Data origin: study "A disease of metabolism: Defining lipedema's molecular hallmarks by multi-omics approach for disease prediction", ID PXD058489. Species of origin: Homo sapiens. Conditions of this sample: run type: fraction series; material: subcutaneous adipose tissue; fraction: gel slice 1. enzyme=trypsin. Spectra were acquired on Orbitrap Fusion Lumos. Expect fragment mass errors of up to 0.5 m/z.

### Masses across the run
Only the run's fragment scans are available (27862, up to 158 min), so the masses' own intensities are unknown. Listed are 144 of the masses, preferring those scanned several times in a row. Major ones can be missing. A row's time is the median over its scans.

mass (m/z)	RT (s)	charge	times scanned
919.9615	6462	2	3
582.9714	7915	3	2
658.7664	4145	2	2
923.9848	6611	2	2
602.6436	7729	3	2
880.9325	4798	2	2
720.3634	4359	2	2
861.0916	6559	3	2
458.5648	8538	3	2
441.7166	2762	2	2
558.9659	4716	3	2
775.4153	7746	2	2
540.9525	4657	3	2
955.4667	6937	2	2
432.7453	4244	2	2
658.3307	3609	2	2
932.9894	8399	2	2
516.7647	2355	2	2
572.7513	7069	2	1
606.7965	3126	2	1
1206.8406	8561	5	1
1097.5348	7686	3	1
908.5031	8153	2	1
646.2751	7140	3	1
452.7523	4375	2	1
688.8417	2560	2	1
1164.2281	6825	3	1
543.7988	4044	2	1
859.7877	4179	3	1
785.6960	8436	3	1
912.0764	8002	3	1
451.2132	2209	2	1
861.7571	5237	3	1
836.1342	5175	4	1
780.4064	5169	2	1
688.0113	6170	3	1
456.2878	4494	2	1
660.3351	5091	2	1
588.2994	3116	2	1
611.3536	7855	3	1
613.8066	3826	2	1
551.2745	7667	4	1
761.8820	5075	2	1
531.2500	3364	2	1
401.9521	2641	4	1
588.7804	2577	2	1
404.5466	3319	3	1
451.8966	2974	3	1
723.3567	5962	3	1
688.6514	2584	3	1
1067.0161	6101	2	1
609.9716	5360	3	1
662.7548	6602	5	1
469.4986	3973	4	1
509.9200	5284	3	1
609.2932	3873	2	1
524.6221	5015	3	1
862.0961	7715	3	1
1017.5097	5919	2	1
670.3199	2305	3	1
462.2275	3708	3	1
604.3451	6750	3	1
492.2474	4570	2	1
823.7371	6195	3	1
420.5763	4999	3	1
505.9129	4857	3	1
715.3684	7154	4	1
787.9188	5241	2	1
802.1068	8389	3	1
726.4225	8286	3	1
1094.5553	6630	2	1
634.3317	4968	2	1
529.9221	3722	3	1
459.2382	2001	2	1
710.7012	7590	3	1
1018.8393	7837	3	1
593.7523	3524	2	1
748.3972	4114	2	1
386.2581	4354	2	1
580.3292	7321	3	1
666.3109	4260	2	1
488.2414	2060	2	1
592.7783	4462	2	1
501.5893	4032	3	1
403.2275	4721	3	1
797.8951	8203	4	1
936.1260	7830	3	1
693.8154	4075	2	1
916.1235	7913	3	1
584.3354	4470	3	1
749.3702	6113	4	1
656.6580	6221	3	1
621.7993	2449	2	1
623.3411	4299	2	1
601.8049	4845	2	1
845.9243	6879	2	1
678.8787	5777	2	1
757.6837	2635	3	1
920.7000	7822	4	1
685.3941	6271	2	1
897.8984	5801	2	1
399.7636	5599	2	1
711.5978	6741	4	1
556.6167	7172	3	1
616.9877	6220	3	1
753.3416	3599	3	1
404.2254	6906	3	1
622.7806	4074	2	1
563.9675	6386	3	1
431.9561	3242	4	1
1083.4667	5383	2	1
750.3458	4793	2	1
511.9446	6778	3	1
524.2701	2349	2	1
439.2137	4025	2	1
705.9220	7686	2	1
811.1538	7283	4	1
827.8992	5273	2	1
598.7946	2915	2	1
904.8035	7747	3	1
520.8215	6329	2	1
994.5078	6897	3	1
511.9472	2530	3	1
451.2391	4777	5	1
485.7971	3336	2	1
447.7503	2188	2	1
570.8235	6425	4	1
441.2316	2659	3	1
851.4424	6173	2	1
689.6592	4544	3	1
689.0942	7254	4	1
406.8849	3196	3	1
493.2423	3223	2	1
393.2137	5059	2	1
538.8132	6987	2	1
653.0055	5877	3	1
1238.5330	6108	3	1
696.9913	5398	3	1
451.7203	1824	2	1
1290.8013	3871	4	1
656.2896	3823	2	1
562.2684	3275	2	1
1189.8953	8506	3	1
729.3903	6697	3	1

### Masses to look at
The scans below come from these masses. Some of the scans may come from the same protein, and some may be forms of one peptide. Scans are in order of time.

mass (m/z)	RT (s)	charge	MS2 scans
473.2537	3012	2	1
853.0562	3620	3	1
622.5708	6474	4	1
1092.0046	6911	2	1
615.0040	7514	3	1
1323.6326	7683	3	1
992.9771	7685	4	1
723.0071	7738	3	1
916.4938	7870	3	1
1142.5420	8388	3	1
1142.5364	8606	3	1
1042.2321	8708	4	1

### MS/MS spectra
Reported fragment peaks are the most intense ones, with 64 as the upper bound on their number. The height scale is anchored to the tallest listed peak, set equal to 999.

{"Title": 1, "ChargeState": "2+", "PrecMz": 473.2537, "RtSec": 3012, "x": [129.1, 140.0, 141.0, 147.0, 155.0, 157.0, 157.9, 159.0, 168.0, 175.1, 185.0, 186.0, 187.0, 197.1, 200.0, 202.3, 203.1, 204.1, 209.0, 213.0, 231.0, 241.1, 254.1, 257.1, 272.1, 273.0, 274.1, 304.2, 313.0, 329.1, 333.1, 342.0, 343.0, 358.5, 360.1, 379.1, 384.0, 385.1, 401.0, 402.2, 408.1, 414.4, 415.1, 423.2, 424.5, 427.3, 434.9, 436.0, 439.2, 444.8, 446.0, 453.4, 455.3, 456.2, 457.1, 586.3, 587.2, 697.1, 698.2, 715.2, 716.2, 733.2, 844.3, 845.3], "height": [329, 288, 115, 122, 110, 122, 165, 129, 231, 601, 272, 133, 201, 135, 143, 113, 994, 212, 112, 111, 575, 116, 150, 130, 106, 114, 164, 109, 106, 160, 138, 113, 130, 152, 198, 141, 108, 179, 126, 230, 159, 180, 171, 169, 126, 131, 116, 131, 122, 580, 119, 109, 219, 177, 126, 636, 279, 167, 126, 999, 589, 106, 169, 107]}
Peptide call: TEELAQVR
Chance of being right: 0.99
From: KN motif and ankyrin repeat domain-containing protein 4 (KANK4, Q5T7N3)
Peak labels:
* 715.2 = y6
* 203.1 = a2
* 586.3 = y5
* 175.1 = y1
* 716.2 = y6 isotope
* 231.0 = b2
* 587.2 = y5 isotope
* 402.2 = y3
* 455.3 = b4-H2O or y4-H2O
* 360.1 = b3
* 844.3 = y7
* 274.1 = y2
* 257.1 = y2-NH3
* 213.0 = b2-H2O
* 845.3 = y7 isotope

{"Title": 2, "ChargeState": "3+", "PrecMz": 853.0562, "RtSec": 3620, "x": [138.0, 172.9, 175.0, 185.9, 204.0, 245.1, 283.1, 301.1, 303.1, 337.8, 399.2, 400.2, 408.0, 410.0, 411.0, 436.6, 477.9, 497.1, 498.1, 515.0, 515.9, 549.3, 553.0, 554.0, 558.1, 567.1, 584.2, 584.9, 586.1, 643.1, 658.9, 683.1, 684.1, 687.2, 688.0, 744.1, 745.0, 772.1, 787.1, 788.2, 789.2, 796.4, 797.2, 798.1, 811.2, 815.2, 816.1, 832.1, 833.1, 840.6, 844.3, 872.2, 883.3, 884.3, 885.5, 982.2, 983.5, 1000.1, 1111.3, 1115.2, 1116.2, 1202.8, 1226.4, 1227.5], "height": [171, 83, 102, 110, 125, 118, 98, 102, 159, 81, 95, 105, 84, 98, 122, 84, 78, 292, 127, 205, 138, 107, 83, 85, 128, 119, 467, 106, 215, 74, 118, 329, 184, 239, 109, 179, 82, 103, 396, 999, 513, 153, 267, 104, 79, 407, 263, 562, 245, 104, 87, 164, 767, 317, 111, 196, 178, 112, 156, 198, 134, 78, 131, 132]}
Peptide call: RQDDATGAGQDSEN(+0.98)EVSLVSGHQR
Chance of being right: 0.90
From: Ankyrin-1 (ANK1, P16157)
Peak labels:
* 788.2 = b15++
* 883.3 = y8
* 584.2 = y5
* 815.2 = b8
* 787.1 = a8
* 683.1 = y6
* 884.3 = y8 isotope
* 497.1 = y4
* 797.2 = b8-H2O
* 816.1 = b8 isotope
* 687.2 = b6
* 586.1 = b5
* 515.0 = b4
* 1115.2 = b11
* 982.2 = b10-H2O or y9
* 684.1 = y6 isotope
* 744.1 = b7
* 872.2 = b9
* 303.1 = y2
* 1111.3 = y10
* 796.4 = y7
* 1116.2 = b11 isotope
* 1226.4 = y11
* 558.1 = b11++ or a5
* 498.1 = y4 isotope
* 567.1 = y5-NH3
* 688.0 = b6 isotope
* 175.0 = y1
* 436.6 = b9++
* 408.0 = b8++
* 745.0 = b7 isotope

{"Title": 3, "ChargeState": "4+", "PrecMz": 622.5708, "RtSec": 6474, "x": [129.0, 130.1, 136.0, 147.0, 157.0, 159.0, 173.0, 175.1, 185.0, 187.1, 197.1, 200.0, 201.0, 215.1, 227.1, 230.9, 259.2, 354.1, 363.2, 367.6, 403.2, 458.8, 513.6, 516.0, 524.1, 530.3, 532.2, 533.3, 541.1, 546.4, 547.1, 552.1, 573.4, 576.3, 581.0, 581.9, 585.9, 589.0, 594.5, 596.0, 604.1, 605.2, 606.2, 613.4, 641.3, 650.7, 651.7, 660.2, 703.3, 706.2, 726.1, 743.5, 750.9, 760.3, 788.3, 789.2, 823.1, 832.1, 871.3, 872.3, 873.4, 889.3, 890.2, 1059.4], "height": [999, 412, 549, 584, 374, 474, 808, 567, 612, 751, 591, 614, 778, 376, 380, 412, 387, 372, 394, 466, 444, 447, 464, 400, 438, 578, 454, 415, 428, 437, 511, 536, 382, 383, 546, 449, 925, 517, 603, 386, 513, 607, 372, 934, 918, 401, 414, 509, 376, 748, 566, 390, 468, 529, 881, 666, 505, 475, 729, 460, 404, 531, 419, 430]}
Peptide call: IRELEFTVAQLEGQFHQENAK
Chance of being right: 0.99
From: KN motif and ankyrin repeat domain-containing protein 4 (KANK4, Q5T7N3)
Peak labels:
* 129.0 = y1-H2O
* 641.3 = b5
* 788.3 = b6
* 200.0 = y2-H2O or b3++
* 594.5 = b10++ or y10++
* 147.0 = y1
* 726.1 = y6
* 1059.4 = b9
* 650.7 = y11++ or b11++

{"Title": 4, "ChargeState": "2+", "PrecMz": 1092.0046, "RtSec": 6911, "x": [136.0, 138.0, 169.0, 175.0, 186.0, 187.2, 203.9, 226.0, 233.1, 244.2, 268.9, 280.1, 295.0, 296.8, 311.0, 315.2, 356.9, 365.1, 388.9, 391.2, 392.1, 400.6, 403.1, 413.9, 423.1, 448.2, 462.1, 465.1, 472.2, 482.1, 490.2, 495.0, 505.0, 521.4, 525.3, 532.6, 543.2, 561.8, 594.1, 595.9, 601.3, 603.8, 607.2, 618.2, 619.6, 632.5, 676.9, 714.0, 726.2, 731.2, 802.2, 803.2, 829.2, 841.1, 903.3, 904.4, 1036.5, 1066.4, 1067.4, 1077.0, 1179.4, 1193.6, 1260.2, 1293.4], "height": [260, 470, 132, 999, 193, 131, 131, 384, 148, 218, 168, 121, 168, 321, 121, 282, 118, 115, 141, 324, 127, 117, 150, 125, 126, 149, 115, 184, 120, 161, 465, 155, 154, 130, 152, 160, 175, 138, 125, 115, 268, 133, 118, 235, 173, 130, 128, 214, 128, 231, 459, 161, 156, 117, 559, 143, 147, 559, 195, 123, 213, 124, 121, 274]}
Peptide call: EGQNANM(+15.99)ENLYTALQSIDR
Chance of being right: 0.99
From: Ankyrin-1 (ANK1, P16157)
Peak labels:
* 175.0 = y1
* 903.3 = y8
* 1066.4 = y9
* 490.2 = y4
* 802.2 = y7
* 296.8 = b3-H2O
* 315.2 = b3
* 1293.4 = y11
* 601.3 = y5-NH3
* 136.0 = immonium Y
* 618.2 = y5
* 731.2 = y6
* 1179.4 = y10
* 1067.4 = y9 isotope
* 482.1 = b5-H2O
* 803.2 = y7 isotope
* 403.1 = y3
* 904.4 = y8 isotope
* 169.0 = b2-H2O
* 472.2 = a5 or y4-H2O

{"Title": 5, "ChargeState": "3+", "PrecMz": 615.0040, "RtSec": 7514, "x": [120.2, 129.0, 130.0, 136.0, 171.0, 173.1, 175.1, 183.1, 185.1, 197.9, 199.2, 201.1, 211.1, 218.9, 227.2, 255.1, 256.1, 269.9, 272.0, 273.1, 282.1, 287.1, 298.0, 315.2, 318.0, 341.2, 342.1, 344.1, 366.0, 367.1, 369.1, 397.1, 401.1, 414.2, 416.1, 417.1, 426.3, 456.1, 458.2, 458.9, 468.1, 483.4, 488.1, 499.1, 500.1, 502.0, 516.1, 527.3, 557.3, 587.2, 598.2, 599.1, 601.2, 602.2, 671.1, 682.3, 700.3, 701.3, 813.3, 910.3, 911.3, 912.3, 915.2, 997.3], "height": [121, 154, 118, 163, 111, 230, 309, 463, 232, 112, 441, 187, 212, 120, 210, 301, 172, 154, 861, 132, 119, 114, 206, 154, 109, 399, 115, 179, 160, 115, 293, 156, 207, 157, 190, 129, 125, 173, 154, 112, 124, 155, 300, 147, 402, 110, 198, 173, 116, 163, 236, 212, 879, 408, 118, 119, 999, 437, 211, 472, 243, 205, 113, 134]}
Peptide call: LLGN(+0.98)QATFSPIVTVEPR
Chance of being right: 0.70
Not ruled out: LLGNQ(+0.98)ATFSPIVTVEPR, 0.25
From: Ankyrin-1 (ANK1, P16157)
Peak labels for the leading candidate:
* 700.3 = y6
* 601.2 = y5
* 272.0 = y2
* 910.3 = y8
* 701.3 = y6 isotope
* 602.2 = y5 isotope
* 500.1 = y4
* 175.1 = y1
* 911.3 = y8 isotope
* 598.2 = b6
* 813.3 = y7
* 227.2 = b2
* 401.1 = y3
* 201.1 = y3++
* 527.3 = b5
* 456.1 = y8++
* 458.2 = b9-H2O++
* 499.1 = y9++ or a5
* 682.3 = y6-H2O or b7-NH3

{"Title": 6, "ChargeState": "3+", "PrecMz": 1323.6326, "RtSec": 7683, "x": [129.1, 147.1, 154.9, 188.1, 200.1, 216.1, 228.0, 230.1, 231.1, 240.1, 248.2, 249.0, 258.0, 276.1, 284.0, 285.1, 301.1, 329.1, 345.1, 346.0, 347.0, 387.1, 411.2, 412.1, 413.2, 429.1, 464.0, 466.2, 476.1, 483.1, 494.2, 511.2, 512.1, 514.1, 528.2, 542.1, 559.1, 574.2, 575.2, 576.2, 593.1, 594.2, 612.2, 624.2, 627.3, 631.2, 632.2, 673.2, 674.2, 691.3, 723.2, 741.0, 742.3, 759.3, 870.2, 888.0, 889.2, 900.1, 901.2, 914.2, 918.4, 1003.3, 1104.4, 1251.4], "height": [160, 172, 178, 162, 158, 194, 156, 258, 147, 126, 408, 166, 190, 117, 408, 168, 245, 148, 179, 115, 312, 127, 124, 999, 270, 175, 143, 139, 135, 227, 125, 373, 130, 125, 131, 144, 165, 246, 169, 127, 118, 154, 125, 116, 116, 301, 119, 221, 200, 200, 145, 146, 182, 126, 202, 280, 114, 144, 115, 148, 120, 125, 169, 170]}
Peptide call: NTFTQVVQGNEFQNIPGEQVTEEQFTDEQGNIVTK
Chance of being right: 0.90
From: Ankyrin-1 (ANK1, P16157)
Peak labels:
* 248.2 = y2
* 347.0 = y3
* 631.2 = y6
* 230.1 = y2-H2O
* 574.2 = y5
* 673.2 = b6-H2O
* 691.3 = b6
* 216.1 = b2
* 742.3 = y7-NH3
* 147.1 = y1
* 1251.4 = y11
* 1104.4 = y10
* 129.1 = y1-H2O
* 329.1 = y3-H2O
* 464.0 = b4
* 759.3 = y7
* 1003.3 = y9
* 918.4 = b8
* 632.2 = y6 isotope

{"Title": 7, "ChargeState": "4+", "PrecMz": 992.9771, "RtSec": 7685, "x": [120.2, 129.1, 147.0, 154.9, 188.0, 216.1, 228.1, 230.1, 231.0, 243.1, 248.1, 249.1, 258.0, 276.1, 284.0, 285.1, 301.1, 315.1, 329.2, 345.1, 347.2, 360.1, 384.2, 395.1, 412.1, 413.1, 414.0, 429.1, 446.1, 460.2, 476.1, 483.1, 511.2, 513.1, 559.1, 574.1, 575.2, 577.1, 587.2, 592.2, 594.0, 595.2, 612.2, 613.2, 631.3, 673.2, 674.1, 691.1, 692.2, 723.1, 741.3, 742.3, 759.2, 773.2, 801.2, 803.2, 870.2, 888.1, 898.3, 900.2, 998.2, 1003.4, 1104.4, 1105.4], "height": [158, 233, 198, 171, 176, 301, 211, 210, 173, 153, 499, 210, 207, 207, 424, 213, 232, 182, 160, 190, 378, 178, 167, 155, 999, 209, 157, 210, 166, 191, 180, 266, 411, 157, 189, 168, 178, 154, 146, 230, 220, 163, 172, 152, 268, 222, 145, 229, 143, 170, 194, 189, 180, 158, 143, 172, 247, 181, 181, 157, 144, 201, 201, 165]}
Same neutral mass as scan 6, at another charge and at about the same time. The peaks in common include that scan's b2, y1, y2, y3, y6, y7, y9 and y10.
Peptide call: NTFTQVVQGNEFQNIPGEQVTEEQFTDEQGNIVTK
Chance of being right: 0.90
From: Ankyrin-1 (ANK1, P16157)
Peak labels:
* 248.1 = y2
* 347.2 = y3
* 216.1 = b2
* 631.3 = y6
* 129.1 = y1-H2O
* 592.2 = b5
* 673.2 = b6-H2O
* 230.1 = y2-H2O
* 1003.4 = y9
* 1104.4 = y10
* 147.0 = y1
* 741.3 = y7-H2O
* 460.2 = y4
* 345.1 = b3-H2O
* 759.2 = y7
* 575.2 = b5-NH3
* 188.0 = a2
* 574.1 = b5-H2O or y5
* 446.1 = b4-H2O
* 1105.4 = y10 isotope
* 329.2 = y3-H2O

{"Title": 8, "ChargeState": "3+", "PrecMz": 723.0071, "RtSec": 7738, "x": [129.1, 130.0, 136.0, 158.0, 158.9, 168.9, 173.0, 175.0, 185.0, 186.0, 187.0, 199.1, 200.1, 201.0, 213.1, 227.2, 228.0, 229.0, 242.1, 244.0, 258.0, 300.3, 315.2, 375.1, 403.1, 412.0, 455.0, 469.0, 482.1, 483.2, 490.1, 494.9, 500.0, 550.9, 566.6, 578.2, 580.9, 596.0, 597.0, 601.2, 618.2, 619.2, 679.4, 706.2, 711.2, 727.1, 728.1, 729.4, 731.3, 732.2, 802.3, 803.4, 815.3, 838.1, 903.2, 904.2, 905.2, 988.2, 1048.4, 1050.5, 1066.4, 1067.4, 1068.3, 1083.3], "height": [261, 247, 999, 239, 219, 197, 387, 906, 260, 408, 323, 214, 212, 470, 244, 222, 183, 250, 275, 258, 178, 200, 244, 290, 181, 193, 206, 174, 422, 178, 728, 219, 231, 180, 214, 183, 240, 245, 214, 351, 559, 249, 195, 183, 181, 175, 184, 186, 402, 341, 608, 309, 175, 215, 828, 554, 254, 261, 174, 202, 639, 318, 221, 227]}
Relative to scan 4, this peptide measures about 16.00 Da lighter. The peaks in common include that scan's y1, y3, y4, y5, y6, y7, y8 and y9.
Peptide call: EGQNANMENLYTALQSIDR
Chance of being right: 0.99
From: Ankyrin-1 (ANK1, P16157)
Peak labels:
* 136.0 = immonium Y
* 175.0 = y1
* 903.2 = y8
* 490.1 = y4
* 1066.4 = y9
* 802.3 = y7
* 618.2 = y5
* 904.2 = y8 isotope
* 482.1 = b5-H2O
* 731.3 = y6
* 1067.4 = y9 isotope
* 803.4 = y7 isotope
* 988.2 = b9
* 619.2 = y5 isotope
* 596.0 = b6-H2O
* 315.2 = b3
* 158.0 = y1-NH3 or b3++
* 500.0 = b5
* 1083.3 = b10-H2O
* 494.9 = b9++
* 168.9 = b2-H2O
* 412.0 = b4-NH3
* 728.1 = b7-NH3
* 403.1 = y3
* 483.2 = b5-H2O isotope

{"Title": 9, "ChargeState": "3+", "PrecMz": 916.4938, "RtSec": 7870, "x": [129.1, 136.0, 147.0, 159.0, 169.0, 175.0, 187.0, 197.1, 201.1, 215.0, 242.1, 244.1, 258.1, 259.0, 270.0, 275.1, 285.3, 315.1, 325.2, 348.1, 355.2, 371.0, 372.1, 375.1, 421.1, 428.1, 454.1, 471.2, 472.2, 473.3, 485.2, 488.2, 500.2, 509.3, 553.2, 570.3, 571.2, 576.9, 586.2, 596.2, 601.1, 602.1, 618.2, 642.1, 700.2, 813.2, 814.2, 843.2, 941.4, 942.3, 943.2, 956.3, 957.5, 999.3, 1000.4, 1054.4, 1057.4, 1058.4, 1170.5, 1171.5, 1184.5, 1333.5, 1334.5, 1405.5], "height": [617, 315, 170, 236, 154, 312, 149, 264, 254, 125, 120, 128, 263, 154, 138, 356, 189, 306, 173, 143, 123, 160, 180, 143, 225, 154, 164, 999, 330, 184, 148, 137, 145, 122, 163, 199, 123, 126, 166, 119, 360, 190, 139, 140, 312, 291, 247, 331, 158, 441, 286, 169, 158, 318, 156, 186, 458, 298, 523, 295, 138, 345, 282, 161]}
Peptide call: SRDIEVLEGM(+15.99)SLFAELSGNLVPVKK
Chance of being right: 0.99
From: Ankyrin-1 (ANK1, P16157)
Peak labels:
* 471.2 = y4
* 129.1 = y1-H2O
* 942.3 = b8
* 601.1 = b5
* 275.1 = y2
* 999.3 = b9
* 700.2 = b6
* 813.2 = b7
* 943.2 = b8 isotope
* 258.1 = y2-NH3
* 570.3 = y5
* 602.1 = b5 isotope
* 1054.4 = y10
* 147.0 = y1
* 454.1 = b4-H2O or y4-NH3
* 553.2 = y5-NH3
* 941.4 = y9
* 1000.4 = b9 isotope
* 500.2 = b9++
* 244.1 = b2

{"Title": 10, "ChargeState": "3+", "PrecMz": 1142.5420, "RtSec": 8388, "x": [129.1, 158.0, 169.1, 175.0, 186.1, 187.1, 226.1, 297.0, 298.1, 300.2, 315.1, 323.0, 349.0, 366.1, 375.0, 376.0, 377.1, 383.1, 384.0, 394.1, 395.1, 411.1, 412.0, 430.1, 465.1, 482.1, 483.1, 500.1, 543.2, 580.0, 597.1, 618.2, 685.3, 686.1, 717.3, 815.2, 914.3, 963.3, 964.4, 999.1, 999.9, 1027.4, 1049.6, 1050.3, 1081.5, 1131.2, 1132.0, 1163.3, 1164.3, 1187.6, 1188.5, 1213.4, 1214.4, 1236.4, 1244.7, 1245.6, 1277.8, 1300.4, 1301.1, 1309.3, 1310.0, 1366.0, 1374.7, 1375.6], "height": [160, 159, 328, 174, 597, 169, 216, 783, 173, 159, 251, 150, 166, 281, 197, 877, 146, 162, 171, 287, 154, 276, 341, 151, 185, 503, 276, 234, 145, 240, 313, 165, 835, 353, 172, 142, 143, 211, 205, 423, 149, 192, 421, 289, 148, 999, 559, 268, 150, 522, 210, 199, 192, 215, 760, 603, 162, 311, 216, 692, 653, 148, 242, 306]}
Compared with scan 8, the neutral mass is about 1258.60 Da heavier. Shared peaks include scan 8's b3, b5 and y1.
Peptide call: EGQNANMENLYTALQSIDRGEIVNM(+15.99)LEGSGR
Chance of being right: 0.90
From: Ankyrin-1 (ANK1, P16157)
Peak labels:
* 376.0 = y4
* 297.0 = b3-H2O
* 169.1 = b2-H2O
* 411.1 = b4-H2O
* 1163.3 = y21++
* 315.1 = b3
* 500.1 = b5
* 175.0 = y1
* 717.3 = a7 or y13++
* 618.2 = y6
* 383.1 = y7++
* 1277.8 = y12
* 158.0 = y1-NH3 or b3++
* 1081.5 = y20++
* 377.1 = y4 isotope

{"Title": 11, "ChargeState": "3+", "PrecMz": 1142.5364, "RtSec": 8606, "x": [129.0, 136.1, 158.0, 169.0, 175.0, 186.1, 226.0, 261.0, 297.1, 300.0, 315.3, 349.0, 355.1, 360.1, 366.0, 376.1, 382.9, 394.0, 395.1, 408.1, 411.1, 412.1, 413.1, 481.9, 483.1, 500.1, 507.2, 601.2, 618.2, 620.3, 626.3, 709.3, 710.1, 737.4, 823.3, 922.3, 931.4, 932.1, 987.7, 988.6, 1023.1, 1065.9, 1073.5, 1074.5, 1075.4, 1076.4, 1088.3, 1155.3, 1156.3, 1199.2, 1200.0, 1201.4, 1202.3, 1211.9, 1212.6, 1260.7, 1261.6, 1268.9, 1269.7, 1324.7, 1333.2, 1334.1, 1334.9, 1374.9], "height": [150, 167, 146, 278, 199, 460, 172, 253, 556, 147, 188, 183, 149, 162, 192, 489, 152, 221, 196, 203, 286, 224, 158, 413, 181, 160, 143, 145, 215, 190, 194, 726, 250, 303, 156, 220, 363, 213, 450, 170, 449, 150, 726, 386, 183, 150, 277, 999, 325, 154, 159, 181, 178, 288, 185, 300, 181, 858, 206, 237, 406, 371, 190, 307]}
The same precursor as scan 10, but 4 min later. A modification may sit on another residue here, which would move the fragments between the two sites. The peaks in common include scan 10's b3, b5, y1, y4 and y6.
Peptide call: EGQNANM(+15.99)ENLYTALQSIDRGEIVNMLEGSGR
Chance of being right: 0.99
From: Ankyrin-1 (ANK1, P16157)
Peak labels:
* 1155.3 = y21++
* 1268.9 = y23++
* 709.3 = y13++
* 1073.5 = y20++
* 297.1 = b3-H2O
* 376.1 = y4
* 987.7 = y18++
* 1023.1 = y19++
* 481.9 = y9++
* 1333.2 = y24++
* 931.4 = y17++
* 1211.9 = y22++
* 411.1 = b4-H2O
* 169.0 = b2-H2O
* 618.2 = y6
* 175.0 = y1
* 315.3 = b3
* 136.1 = immonium Y
* 500.1 = b5
* 823.3 = y15++
* 158.0 = y1-NH3 or b3++
* 601.2 = y6-NH3

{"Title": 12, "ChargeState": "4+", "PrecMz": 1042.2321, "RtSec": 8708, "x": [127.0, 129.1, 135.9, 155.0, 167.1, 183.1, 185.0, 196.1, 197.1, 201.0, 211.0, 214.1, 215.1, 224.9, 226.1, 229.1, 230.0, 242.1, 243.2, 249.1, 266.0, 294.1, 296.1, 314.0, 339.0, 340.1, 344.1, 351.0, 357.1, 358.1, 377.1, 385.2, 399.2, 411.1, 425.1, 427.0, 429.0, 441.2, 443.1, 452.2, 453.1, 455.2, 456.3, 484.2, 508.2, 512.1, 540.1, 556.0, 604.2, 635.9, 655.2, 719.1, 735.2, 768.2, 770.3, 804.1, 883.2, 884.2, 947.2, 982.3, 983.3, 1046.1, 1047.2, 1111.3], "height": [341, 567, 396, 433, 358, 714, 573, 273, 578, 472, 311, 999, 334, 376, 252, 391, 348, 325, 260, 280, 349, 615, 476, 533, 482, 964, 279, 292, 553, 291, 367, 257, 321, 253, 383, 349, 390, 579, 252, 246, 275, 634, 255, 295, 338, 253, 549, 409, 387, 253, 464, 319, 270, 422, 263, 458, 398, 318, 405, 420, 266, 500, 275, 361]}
Peptide call: QIDLSSADAAQEHEEVTVEGPLEDPSELEVDIDYFM(+15.99)K at M+1
Chance of being right: 0.60
From: Ankyrin-1 (ANK1, P16157), if the peptide is right
Peak labels:
* 214.1 = a2
* 294.1 = y2
* 441.2 = y3
* 129.1 = y1-H2O
* 357.1 = b3
* 135.9 = immonium Y
* 604.2 = y4
* 242.1 = b2
* 719.1 = y5
* 452.2 = b4-H2O

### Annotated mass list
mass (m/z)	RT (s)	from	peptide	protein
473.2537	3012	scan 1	TEELAQVR	KANK4
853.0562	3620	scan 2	RQDDATGAGQDSEN(+0.98)EVSLVSGHQR	ANK1
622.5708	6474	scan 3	IRELEFTVAQLEGQFHQENAK	KANK4
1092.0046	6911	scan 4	EGQNANM(+15.99)ENLYTALQSIDR	ANK1
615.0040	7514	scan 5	LLGN(+0.98)QATFSPIVTVEPR (site uncertain)	ANK1
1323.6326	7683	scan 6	NTFTQVVQGNEFQNIPGEQVTEEQFTDEQGNIVTK	ANK1
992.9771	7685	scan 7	NTFTQVVQGNEFQNIPGEQVTEEQFTDEQGNIVTK	ANK1
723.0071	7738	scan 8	EGQNANMENLYTALQSIDR	ANK1
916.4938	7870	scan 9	SRDIEVLEGM(+15.99)SLFAELSGNLVPVKK	ANK1
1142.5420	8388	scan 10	EGQNANMENLYTALQSIDRGEIVNM(+15.99)LEGSGR	ANK1
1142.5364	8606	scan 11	EGQNANM(+15.99)ENLYTALQSIDRGEIVNMLEGSGR	ANK1
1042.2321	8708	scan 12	QIDLSSADAAQEHEEVTVEGPLEDPSELEVDIDYFM(+15.99)K at M+1 (uncertain)	ANK1, if the peptide is right

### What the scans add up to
- Scans 1 and 3: 2 peptides of KN motif and ankyrin repeat domain-containing protein 4 (KANK4, Q5T7N3). These scans cover residues 360-367 and 384-404 of its 995 residues.
- Scans 2, 4, 5, 6, 7, 8, 9, 10 and 11: 6 peptides of Ankyrin-1 (ANK1, P16157). These scans cover residues 1121-1137, 1282-1306, 1458-1488, 1655-1678 and 1791-1825 of its 1881 residues. Scan 12 may belong here too.